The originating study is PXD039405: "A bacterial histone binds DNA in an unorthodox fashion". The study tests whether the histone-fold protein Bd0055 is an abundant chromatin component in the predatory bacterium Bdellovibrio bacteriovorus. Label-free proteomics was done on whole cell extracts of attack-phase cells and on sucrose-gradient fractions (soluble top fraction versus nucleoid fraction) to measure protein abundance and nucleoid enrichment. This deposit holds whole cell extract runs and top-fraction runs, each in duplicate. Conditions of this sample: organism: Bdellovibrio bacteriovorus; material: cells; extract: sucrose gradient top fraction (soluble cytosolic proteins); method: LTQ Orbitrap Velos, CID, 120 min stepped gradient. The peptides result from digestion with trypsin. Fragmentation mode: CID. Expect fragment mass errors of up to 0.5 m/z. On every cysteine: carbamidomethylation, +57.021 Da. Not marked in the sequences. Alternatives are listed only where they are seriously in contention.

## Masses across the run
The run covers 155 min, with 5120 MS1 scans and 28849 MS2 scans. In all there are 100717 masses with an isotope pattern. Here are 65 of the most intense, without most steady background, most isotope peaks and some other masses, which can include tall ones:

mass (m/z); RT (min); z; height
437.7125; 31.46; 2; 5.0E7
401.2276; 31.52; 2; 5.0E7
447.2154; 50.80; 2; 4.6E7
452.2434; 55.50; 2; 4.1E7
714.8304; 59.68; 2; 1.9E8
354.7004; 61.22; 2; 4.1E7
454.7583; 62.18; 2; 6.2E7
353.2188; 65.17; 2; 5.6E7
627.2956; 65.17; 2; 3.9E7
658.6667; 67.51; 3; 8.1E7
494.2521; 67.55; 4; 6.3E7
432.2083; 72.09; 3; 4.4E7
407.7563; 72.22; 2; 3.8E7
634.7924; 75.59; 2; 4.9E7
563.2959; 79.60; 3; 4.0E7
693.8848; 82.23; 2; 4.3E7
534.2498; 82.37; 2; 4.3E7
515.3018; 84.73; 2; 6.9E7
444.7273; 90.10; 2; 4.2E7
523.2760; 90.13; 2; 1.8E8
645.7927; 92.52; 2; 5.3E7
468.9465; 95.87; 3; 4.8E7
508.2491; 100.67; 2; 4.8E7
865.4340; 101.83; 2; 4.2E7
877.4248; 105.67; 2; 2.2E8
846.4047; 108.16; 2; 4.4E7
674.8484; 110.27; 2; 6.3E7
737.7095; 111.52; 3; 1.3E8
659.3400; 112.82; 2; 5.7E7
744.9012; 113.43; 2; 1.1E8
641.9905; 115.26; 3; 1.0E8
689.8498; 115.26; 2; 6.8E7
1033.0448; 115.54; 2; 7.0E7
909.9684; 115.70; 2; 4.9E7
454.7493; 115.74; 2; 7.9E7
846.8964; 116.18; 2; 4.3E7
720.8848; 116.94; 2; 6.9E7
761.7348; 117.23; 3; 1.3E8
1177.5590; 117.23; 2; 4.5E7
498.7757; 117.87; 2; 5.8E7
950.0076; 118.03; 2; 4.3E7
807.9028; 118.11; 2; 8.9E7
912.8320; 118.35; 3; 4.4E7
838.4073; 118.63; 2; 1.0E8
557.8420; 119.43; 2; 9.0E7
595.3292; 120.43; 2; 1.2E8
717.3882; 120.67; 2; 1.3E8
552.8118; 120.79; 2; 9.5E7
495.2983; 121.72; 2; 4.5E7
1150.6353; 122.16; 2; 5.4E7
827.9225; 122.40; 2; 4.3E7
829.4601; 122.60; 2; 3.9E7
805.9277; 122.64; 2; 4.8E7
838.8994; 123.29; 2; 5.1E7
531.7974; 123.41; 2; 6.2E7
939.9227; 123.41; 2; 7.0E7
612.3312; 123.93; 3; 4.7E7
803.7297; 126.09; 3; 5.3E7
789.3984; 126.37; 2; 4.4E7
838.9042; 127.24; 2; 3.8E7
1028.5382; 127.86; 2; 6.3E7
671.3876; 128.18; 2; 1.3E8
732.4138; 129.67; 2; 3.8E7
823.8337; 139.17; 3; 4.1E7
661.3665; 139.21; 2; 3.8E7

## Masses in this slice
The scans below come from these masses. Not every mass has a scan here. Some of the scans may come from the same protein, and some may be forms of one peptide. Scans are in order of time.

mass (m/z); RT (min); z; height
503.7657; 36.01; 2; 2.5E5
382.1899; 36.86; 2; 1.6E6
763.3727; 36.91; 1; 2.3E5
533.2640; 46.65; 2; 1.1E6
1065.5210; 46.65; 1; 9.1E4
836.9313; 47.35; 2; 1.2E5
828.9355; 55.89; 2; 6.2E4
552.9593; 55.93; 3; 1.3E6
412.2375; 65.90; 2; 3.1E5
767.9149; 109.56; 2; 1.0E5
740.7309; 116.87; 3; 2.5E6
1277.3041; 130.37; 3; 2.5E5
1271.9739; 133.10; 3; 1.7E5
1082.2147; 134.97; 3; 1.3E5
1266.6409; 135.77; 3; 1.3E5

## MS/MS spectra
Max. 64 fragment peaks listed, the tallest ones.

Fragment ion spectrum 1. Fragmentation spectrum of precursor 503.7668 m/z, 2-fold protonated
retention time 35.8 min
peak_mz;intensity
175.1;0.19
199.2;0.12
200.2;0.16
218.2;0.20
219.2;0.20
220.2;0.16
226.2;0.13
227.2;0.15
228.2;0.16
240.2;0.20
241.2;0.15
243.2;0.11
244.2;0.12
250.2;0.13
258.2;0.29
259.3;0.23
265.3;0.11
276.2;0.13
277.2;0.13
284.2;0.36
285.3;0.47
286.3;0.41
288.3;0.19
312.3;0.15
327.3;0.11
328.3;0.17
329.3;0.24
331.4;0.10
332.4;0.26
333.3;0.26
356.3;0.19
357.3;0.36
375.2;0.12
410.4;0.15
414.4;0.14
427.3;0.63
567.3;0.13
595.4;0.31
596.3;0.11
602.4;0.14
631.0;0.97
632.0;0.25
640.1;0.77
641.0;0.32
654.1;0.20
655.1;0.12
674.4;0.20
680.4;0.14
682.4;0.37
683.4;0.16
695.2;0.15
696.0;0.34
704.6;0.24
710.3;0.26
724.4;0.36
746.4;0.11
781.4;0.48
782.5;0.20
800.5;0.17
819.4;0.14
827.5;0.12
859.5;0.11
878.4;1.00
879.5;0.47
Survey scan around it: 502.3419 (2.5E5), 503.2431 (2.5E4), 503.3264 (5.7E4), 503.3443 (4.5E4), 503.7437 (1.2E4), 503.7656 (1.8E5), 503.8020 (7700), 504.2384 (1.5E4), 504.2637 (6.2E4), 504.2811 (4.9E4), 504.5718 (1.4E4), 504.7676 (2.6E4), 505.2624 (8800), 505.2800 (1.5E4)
Rank 1: KPGEYGLSR (90%)
What each peak is: 175.1: y(1), 375.2: y(3), 595.4: y(5), 724.4: y(6), 781.4: y(7), 878.4: y(8), 226.2: b(2), 244.2: y(2)-H2O, 265.3: b(3)-H2O, 596.3: y(5) M+1, 782.5: y(7) M+1, 879.5: y(8) M+1

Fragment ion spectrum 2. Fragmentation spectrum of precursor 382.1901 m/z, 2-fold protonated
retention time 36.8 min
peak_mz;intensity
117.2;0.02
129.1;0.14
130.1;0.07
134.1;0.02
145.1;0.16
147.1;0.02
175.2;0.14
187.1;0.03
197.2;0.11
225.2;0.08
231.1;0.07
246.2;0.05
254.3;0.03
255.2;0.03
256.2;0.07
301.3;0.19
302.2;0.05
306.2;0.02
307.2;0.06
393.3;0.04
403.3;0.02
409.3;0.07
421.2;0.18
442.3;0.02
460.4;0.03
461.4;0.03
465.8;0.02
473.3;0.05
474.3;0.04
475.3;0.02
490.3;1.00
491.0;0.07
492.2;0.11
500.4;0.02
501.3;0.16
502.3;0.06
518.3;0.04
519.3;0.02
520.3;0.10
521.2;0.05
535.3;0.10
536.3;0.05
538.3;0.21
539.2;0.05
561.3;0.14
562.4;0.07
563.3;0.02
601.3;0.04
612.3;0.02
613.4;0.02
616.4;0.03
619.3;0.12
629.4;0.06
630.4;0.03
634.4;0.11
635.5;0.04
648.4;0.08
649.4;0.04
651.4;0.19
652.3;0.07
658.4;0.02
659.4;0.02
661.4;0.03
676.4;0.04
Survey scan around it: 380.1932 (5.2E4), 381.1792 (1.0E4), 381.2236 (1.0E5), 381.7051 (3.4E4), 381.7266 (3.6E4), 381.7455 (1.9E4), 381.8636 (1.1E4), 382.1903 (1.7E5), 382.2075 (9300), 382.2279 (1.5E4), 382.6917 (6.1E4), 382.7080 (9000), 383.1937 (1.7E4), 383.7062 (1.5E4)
Rank 1: SGEFAPR (99%)
What each peak is: 175.2: y(1), 490.3: y(4), 619.3: y(5), 676.4: y(6), 145.1: b(2), 421.2: b(4), 492.2: b(5), 601.3: y(5)-H2O, 301.3: y(5)-H2O 2+, 658.4: y(6)-H2O, 659.4: y(6)-NH3, 256.2: b(3)-H2O, 403.3: b(4)-H2O

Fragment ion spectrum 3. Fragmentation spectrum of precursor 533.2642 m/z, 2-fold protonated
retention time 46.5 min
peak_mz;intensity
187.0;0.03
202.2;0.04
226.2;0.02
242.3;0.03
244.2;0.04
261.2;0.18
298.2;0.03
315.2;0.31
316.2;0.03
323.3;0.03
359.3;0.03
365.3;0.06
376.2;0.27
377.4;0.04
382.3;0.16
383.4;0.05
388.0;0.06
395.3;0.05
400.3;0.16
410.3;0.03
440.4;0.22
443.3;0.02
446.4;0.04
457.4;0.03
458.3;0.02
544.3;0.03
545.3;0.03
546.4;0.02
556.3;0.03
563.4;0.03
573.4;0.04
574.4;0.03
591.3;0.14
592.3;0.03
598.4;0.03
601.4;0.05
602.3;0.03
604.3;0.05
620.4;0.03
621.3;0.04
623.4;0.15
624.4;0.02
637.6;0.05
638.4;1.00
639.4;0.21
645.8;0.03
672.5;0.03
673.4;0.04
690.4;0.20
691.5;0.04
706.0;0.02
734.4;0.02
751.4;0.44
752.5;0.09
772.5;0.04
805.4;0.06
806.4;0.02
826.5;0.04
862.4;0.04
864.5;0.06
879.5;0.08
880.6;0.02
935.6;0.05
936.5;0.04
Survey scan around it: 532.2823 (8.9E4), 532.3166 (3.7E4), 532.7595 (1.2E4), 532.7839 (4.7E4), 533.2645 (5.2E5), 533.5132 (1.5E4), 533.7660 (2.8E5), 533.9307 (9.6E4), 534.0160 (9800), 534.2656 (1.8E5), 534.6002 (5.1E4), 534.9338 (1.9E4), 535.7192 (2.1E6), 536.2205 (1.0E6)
Rank 1: ADQIYVDNK (99%)
What each peak is: 261.2: y(2), 376.2: y(3), 638.4: y(5), 751.4: y(6), 879.5: y(7), 440.4: y(7) 2+, 187.0: b(2), 315.2: b(3), 591.3: b(5), 690.4: b(6), 805.4: b(7), 244.2: y(2)-NH3, 359.3: y(3)-NH3, 457.4: y(4)-H2O, 620.4: y(5)-H2O, 621.3: y(5)-NH3, 734.4: y(6)-NH3, 298.2: b(3)-NH3, 410.3: b(4)-H2O, 672.5: b(6)-H2O, 673.4: b(6)-NH3, 400.3: a(4), 563.4: a(5), 377.4: y(3) M+1, 592.3: b(5) M+1, 639.4: y(5) M+1, 691.5: b(6) M+1, 752.5: y(6) M+1, 806.4: b(7) M+1, 880.6: y(7) M+1

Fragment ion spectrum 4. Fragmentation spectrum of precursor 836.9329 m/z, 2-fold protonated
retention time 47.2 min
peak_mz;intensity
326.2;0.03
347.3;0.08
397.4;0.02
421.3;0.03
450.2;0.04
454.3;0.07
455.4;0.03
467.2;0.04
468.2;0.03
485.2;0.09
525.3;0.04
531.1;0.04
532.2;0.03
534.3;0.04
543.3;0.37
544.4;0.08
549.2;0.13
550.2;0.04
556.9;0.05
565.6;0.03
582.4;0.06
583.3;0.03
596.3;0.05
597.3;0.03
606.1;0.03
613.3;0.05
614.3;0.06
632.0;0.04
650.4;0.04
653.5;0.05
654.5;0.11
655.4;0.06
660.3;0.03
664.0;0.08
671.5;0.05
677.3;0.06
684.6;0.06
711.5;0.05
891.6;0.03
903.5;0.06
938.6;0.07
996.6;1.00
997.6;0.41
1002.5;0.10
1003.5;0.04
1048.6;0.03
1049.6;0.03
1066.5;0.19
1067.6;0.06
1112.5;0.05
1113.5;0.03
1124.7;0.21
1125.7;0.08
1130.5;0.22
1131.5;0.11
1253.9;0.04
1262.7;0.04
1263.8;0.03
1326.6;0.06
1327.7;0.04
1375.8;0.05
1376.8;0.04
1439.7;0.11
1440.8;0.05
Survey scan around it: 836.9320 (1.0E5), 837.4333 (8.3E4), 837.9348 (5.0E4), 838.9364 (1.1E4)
Rank 1: M[Oxidation]GTNEKPEVQPVISK (99%)
What each peak is: 347.3: y(3), 543.3: y(5), 671.5: y(6), 996.6: y(9), 1124.7: y(10), 549.2: b(5), 677.3: b(6), 903.5: b(8), 1002.5: b(9), 1130.5: b(10), 1326.6: b(12), 1439.7: b(13), 525.3: y(5)-H2O, 653.5: y(6)-H2O, 654.5: y(6)-NH3, 531.1: b(5)-H2O, 660.3: b(6)-NH3, 1112.5: b(10)-H2O, 544.4: y(5) M+1, 550.2: b(5) M+1, 655.4: y(6)-NH3 M+1, 997.6: y(9) M+1, 1003.5: b(9) M+1, 1125.7: y(10) M+1, 1131.5: b(10) M+1, 1327.7: b(12) M+1, 1440.8: b(13) M+1

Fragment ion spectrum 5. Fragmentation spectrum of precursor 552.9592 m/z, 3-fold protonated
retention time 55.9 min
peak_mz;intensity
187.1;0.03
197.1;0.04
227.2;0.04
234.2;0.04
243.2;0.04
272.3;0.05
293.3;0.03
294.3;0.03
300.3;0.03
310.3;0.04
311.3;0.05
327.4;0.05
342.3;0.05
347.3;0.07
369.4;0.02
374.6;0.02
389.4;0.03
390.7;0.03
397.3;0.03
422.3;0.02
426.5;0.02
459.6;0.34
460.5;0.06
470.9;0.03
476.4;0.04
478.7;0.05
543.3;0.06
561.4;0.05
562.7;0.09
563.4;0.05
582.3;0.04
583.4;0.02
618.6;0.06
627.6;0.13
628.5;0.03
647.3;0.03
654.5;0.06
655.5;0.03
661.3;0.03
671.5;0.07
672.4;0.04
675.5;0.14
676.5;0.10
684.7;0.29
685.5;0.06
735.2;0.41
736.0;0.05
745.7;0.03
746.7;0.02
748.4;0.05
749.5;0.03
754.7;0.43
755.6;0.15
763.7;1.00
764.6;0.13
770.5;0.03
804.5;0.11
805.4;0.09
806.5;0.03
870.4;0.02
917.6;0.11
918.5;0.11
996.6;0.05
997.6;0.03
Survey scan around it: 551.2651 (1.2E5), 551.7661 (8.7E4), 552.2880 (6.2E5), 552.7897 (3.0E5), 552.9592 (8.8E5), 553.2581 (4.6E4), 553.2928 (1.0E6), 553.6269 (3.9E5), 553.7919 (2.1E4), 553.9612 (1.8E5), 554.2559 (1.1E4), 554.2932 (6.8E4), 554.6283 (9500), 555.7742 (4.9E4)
Relative to scan 4, this peptide measures about 16.00 Da lighter. Recurring here: scan 4's y(3), y(5), y(6) and y(9). Shifted by that mass: scan 4's b(6) to 661.3.
Rank 1: MGTNEKPEVQPVISK (99%)
What each peak is: 234.2: y(2), 347.3: y(3), 543.3: y(5), 671.5: y(6), 770.5: y(7), 996.6: y(9), 562.7: y(10) 2+, 627.6: y(11) 2+, 684.7: y(12) 2+, 735.2: y(13) 2+, 763.7: y(14) 2+, 661.3: b(6), 675.5: y(12)-H2O 2+, 754.7: y(14)-H2O 2+, 672.4: y(6) M+1, 997.6: y(9) M+1

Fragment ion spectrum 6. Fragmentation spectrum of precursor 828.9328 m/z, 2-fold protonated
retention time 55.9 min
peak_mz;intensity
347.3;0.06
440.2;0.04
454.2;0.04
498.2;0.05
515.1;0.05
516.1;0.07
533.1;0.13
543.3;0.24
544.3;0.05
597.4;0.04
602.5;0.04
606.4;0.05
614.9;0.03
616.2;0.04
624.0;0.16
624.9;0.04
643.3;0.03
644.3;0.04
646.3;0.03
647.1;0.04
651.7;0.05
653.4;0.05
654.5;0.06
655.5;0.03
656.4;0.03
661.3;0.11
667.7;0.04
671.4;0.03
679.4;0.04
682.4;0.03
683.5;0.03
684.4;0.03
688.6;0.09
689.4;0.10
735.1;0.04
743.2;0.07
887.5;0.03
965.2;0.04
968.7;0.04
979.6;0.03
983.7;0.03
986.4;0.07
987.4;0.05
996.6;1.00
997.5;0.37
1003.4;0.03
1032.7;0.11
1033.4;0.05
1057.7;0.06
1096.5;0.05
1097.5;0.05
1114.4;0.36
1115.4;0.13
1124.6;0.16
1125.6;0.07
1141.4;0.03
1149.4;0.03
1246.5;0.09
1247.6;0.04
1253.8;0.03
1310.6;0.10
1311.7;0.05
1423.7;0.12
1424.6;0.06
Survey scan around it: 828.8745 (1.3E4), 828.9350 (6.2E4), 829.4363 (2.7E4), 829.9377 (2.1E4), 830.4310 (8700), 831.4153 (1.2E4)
The same neutral mass as scan 5, in a different charge state and at about the same time. The peaks in common include scan 5's b(6), y(3), y(5), y(6), y(9) and y(12) 2+.
Rank 1: MGTNEKPEVQPVISK (99%)
What each peak is: 347.3: y(3), 543.3: y(5), 671.4: y(6), 996.6: y(9), 1124.6: y(10), 1253.8: y(11), 684.4: y(12) 2+, 533.1: b(5), 661.3: b(6), 986.4: b(9), 1114.4: b(10), 1310.6: b(12), 1423.7: b(13), 653.4: y(6)-H2O, 515.1: b(5)-H2O, 516.1: b(5)-NH3, 643.3: b(6)-H2O, 644.3: b(6)-NH3, 1096.5: b(10)-H2O, 544.3: y(5) M+1, 987.4: b(9) M+1, 997.5: y(9) M+1, 1115.4: b(10) M+1, 1125.6: y(10) M+1, 1311.7: b(12) M+1, 1424.6: b(13) M+1

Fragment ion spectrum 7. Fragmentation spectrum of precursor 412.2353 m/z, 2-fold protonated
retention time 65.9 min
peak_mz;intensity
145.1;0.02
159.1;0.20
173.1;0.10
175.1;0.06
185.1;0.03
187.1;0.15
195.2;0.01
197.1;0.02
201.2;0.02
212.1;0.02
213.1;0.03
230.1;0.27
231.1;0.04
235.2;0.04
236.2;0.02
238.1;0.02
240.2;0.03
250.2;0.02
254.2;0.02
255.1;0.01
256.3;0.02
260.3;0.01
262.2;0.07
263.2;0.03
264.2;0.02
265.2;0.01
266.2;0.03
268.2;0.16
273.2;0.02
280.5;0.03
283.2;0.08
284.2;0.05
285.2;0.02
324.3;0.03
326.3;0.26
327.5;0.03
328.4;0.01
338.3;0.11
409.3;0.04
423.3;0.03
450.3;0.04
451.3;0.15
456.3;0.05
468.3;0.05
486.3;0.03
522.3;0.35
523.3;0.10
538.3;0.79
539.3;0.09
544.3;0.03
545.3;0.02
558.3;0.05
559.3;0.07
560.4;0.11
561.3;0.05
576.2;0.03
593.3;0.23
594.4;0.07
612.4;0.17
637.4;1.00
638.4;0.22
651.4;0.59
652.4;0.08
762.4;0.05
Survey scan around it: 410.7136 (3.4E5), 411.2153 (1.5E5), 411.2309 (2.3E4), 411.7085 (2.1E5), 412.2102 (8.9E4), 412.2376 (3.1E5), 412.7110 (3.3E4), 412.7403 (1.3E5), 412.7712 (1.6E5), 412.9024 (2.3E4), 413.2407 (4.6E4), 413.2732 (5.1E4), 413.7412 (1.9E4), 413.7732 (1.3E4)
Rank 1: ATISLYR (98%)
What each peak is: 175.1: y(1), 338.3: y(2), 451.3: y(3), 538.3: y(4), 651.4: y(5), 326.3: y(5) 2+, 173.1: b(2), 486.3: b(5), 268.2: b(3)-H2O, 468.3: b(5)-H2O, 145.1: a(2), 539.3: y(4) M+1, 652.4: y(5) M+1

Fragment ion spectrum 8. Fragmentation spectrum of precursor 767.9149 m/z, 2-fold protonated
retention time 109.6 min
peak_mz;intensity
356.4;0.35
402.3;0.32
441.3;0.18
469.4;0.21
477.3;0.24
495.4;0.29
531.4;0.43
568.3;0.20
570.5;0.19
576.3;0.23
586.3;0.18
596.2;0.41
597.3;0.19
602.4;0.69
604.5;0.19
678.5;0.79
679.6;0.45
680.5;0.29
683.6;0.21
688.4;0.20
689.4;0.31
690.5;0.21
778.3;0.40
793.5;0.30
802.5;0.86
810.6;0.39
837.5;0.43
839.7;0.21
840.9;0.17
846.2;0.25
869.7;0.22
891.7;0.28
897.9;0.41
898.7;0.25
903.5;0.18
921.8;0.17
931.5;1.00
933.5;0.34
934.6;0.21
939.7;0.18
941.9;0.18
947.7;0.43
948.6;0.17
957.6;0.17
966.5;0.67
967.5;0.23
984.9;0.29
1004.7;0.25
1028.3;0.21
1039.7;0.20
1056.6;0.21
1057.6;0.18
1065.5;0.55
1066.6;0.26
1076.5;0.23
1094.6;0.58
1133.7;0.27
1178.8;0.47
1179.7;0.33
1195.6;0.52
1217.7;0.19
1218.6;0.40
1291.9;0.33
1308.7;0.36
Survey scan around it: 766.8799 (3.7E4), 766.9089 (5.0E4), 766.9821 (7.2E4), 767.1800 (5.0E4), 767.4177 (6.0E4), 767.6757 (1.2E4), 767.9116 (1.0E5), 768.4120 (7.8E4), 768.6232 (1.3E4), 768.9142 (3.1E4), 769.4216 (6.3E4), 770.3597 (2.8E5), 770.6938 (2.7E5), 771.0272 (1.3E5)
Rank 1: LILTYEAEAENIR (99%)
What each peak is: 402.3: y(3), 531.4: y(4), 602.4: y(5), 802.5: y(7), 931.5: y(8), 1094.6: y(9), 1195.6: y(10), 1308.7: y(11), 441.3: b(4), 604.5: b(5), 933.5: b(8), 1004.7: b(9), 1133.7: b(10), 1076.5: y(9)-H2O, 586.3: b(5)-H2O, 576.3: a(5), 934.6: b(8) M+1

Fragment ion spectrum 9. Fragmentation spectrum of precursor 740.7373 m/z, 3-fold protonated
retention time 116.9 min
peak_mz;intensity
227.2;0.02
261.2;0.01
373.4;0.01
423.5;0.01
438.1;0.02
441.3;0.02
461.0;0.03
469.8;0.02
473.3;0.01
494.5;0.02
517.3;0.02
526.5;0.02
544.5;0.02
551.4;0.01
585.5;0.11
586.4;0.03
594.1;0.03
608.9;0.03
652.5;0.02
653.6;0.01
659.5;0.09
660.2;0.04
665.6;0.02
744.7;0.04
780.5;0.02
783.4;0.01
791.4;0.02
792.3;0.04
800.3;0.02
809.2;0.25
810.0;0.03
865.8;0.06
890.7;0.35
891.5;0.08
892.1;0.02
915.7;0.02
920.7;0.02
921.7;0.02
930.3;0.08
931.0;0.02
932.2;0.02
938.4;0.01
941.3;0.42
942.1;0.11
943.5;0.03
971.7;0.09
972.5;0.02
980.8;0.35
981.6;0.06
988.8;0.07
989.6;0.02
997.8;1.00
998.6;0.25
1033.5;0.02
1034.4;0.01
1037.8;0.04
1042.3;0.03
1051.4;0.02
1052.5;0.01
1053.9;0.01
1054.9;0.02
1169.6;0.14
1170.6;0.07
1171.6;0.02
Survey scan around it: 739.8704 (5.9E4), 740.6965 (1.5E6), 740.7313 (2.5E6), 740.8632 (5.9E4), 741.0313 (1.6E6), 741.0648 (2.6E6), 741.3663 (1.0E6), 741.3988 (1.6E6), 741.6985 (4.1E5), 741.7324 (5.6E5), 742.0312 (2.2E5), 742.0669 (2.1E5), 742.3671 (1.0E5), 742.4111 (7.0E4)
Rank 1: LILTYEAEAENIRTDDIIK (90%)
What each peak is: 544.5: y(9) 2+, 608.9: y(10) 2+, 744.7: y(13) 2+, 809.2: y(14) 2+, 890.7: y(15) 2+, 594.1: y(15) 3+, 941.3: y(16) 2+, 997.8: y(17) 2+, 665.6: y(17) 3+, 980.8: b(17) 2+, 1037.8: b(18) 2+, 585.5: y(5)-H2O, 659.5: y(17)-H2O 3+

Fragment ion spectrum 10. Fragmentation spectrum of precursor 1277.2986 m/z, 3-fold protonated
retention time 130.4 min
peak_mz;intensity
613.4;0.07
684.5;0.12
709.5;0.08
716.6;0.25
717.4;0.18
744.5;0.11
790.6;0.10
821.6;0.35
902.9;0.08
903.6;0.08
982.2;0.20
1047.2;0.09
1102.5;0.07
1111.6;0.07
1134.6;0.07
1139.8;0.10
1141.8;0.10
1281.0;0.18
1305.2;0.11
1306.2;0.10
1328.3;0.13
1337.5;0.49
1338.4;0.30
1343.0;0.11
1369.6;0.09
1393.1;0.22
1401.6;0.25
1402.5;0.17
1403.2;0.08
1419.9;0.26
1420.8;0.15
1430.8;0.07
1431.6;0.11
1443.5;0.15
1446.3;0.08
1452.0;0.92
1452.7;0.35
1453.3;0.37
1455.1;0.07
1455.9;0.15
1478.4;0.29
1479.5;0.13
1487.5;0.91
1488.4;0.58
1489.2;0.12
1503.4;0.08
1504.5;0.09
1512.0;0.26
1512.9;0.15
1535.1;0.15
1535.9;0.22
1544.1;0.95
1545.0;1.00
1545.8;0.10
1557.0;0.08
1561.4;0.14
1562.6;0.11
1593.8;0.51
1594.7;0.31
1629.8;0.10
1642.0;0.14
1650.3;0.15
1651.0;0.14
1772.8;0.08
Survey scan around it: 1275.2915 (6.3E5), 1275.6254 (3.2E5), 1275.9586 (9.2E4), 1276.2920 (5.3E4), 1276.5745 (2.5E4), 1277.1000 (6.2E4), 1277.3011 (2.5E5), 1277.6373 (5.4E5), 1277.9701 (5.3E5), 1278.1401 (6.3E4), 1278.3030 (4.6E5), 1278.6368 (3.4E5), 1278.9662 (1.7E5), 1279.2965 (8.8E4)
Rank 1: LSSPFLVLATQNPLEQEGTYPLPEAQM[Oxidation]DRFM[Oxidation]FK (90%)
What each peak is: 1134.6: y(8), 1431.6: y(11), 1545.0: y(12), 902.9: y(14) 2+, 982.2: y(16) 2+, 1337.5: y(22) 2+, 1401.6: y(23) 2+, 1452.0: y(24) 2+, 1487.5: y(25) 2+, 1650.3: y(28) 2+, 1328.3: y(22)-H2O 2+, 716.6: y(11) 2+ or a(7), 744.5: y(5) or b(7), 821.6: y(20) 3+ or y(13) 2+, 1544.1: y(26) 2+ or b(28) 2+

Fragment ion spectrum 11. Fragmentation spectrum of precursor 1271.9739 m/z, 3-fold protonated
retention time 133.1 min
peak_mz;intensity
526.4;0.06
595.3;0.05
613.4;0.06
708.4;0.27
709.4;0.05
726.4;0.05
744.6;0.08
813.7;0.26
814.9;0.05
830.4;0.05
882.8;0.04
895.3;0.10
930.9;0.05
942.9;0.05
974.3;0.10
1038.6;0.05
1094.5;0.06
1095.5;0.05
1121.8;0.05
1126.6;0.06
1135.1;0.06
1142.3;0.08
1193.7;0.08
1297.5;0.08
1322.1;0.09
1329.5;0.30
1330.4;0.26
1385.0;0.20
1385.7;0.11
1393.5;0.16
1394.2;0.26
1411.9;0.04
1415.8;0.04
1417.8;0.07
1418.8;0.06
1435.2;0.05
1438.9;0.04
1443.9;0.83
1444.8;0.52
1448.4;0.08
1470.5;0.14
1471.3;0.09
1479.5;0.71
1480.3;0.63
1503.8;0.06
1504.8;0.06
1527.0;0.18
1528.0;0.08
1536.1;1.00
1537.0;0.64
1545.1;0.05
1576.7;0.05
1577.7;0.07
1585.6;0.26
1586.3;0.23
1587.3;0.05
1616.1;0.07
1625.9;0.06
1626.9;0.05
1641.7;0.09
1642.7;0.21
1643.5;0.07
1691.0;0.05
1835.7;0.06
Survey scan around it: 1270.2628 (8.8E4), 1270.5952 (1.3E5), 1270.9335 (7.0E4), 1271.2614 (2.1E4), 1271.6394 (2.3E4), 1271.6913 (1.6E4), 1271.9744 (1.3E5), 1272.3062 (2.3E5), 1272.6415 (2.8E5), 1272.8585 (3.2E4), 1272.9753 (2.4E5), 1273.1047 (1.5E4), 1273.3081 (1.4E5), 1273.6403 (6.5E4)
Against scan 10, this peptide measures about 15.97 Da lighter. Moved by the same mass, divided by the ion's charge: that scan's y(11) to 1415.8, y(14) 2+ to 895.3, y(16) 2+ to 974.3, y(22) 2+ to 1329.5, y(23) 2+ to 1393.5.
Rank 1: LSSPFLVLATQNPLEQEGTYPLPEAQM[Oxidation]DRFMFK (80%); LSSPFLVLATQNPLEQEGTYPLPEAQMDRFM[Oxidation]FK (10%)
The doubt is over which residue is modified.
What each peak is, taking the likeliest candidate: 595.3: y(9) 2+, 1415.8: y(11), 708.4: y(11) 2+, 1625.9: y(13), 813.7: y(13) 2+, 895.3: y(14) 2+, 974.3: y(16) 2+, 1038.6: y(17) 2+, 1329.5: y(22) 2+, 1393.5: y(23) 2+, 1443.9: y(24) 2+, 1479.5: y(25) 2+, 1536.1: y(26) 2+, 1585.6: y(27) 2+, 1641.7: y(28) 2+, 744.6: b(7), 726.4: b(7)-H2O, 1470.5: y(25)-H2O 2+ or y(25)-NH3 2+, 1626.9: y(13) M+1

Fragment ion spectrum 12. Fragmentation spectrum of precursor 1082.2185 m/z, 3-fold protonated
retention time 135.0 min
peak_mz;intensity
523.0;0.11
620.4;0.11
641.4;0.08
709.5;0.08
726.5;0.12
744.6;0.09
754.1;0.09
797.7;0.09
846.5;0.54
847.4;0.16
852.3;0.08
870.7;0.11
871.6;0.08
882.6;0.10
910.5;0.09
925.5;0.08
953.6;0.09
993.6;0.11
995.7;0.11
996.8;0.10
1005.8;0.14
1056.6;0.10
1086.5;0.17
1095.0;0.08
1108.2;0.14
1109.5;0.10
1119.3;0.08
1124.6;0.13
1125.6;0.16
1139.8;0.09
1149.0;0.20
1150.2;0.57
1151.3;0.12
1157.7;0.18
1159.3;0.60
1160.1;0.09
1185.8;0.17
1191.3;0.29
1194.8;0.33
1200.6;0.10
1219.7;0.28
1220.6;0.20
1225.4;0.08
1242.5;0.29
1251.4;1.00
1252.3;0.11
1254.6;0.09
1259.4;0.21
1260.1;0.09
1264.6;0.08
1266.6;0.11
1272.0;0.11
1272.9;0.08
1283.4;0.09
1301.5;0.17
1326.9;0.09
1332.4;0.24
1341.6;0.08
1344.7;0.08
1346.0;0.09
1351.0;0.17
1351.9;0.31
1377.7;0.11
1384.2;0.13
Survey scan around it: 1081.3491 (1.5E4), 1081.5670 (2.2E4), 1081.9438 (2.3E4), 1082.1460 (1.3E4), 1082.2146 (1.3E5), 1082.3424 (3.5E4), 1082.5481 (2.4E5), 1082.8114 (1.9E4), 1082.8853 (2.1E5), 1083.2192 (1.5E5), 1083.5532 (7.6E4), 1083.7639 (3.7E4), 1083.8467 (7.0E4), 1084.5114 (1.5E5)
Relative to scan 10, the neutral mass is about 585.24 Da lighter. Moved by the same mass, divided by the ion's charge: that scan's y(11) to 846.5 (y(7) here), y(24) 2+ to 1159.3 (y(20) 2+ here), y(25) 2+ to 1194.8 (y(21) 2+ here).
Rank 1: LSSPFLVLATQNPLEQEGTYPLPEAQMDR (90%)
What each peak is: 620.4: y(5), 846.5: y(7), 1056.6: y(9), 1219.7: y(10), 1377.7: y(12), 754.1: y(13) 2+, 882.6: y(15) 2+, 1159.3: y(20) 2+, 1194.8: y(21) 2+, 1251.4: y(22) 2+, 744.6: b(7), 1157.7: b(11), 1150.2: y(20)-H2O 2+, 726.5: b(7)-H2O, 910.5: b(9)-H2O, 1139.8: b(11)-H2O, 1351.9: b(13)-NH3, 847.4: y(7) M+1, 1220.6: y(10) M+1

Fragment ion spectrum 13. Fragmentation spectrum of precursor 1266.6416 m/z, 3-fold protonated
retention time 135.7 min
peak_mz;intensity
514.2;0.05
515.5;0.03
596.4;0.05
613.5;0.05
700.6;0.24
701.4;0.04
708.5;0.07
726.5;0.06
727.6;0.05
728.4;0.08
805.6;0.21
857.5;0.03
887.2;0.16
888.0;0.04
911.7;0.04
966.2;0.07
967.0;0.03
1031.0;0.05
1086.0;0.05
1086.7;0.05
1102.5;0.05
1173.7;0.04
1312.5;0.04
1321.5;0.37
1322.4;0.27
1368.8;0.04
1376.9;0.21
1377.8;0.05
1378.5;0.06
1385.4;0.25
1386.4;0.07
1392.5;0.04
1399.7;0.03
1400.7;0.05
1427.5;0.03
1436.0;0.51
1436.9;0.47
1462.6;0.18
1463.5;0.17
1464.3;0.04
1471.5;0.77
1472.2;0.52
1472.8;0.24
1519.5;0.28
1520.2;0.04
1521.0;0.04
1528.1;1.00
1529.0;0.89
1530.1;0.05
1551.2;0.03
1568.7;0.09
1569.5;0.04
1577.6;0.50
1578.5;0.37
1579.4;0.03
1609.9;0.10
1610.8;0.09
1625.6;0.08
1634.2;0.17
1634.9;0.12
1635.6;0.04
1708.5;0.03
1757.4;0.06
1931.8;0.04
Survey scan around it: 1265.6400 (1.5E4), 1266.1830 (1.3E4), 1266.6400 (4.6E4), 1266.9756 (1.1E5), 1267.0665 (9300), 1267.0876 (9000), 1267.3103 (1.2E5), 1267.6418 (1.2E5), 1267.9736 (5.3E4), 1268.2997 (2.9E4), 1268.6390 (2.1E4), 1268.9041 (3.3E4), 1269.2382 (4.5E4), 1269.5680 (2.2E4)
Relative to scan 10, the neutral mass is about 31.97 Da lighter. Shifted by that mass, divided by the ion's charge: scan 10's y(8) to 1102.5, y(11) to 1399.7, y(14) 2+ to 887.2, y(16) 2+ to 966.2, y(22) 2+ to 1321.5.
Rank 1: LSSPFLVLATQNPLEQEGTYPLPEAQMDRFMFK (99%)
What each peak is: 728.4: y(5), 1102.5: y(8), 1173.7: y(9), 1399.7: y(11), 700.6: y(11) 2+, 1609.9: y(13), 805.6: y(13) 2+, 887.2: y(14) 2+, 966.2: y(16) 2+, 1321.5: y(22) 2+, 1385.4: y(23) 2+, 1436.0: y(24) 2+, 1471.5: y(25) 2+, 1528.1: y(26) 2+, 1577.6: y(27) 2+, 1634.2: y(28) 2+, 857.5: b(8), 1368.8: b(13), 514.2: b(5)-H2O, 726.5: b(7)-H2O, 1462.6: y(25)-H2O 2+ or y(25)-NH3 2+, 1568.7: y(27)-NH3 2+ or y(27)-H2O 2+

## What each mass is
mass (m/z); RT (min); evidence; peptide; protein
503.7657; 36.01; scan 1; KPGEYGLSR; Putative Mg chelatase (Q6MJI0)
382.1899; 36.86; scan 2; SGEFAPR; Putative Mg chelatase (Q6MJI0)
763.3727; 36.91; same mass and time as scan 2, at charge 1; SGEFAPR; Putative Mg chelatase (Q6MJI0)
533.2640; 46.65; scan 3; ADQIYVDNK; Putative Mg chelatase (Q6MJI0)
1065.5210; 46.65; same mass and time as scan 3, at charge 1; ADQIYVDNK; Putative Mg chelatase (Q6MJI0)
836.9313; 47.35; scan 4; M[Oxidation]GTNEKPEVQPVISK; Putative Mg chelatase (Q6MJI0)
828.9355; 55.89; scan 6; MGTNEKPEVQPVISK; Putative Mg chelatase (Q6MJI0)
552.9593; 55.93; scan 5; MGTNEKPEVQPVISK; Putative Mg chelatase (Q6MJI0)
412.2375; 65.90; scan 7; ATISLYR; Putative Mg chelatase (Q6MJI0)
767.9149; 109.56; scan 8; LILTYEAEAENIR; Putative Mg chelatase (Q6MJI0)
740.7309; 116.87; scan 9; LILTYEAEAENIRTDDIIK; Putative Mg chelatase (Q6MJI0)
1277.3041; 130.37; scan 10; LSSPFLVLATQNPLEQEGTYPLPEAQM[Oxidation]DRFM[Oxidation]FK; Putative Mg chelatase (Q6MJI0)
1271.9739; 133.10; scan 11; LSSPFLVLATQNPLEQEGTYPLPEAQM[Oxidation]DRFMFK (site uncertain); Putative Mg chelatase (Q6MJI0)
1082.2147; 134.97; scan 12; LSSPFLVLATQNPLEQEGTYPLPEAQMDR; Putative Mg chelatase (Q6MJI0)
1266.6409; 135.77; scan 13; LSSPFLVLATQNPLEQEGTYPLPEAQMDRFMFK; Putative Mg chelatase (Q6MJI0)

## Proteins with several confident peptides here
- Scans 1, 2, 3, 4, 5, 6, 7, 8, 9, 10, 11, 12 and 13: 9 peptides of Putative Mg chelatase (Bd2797, Q6MJI0). These scans cover residues 120-126, 169-201, 219-233, 243-251, 265-273, 286-292 and 323-341 of its 350 residues.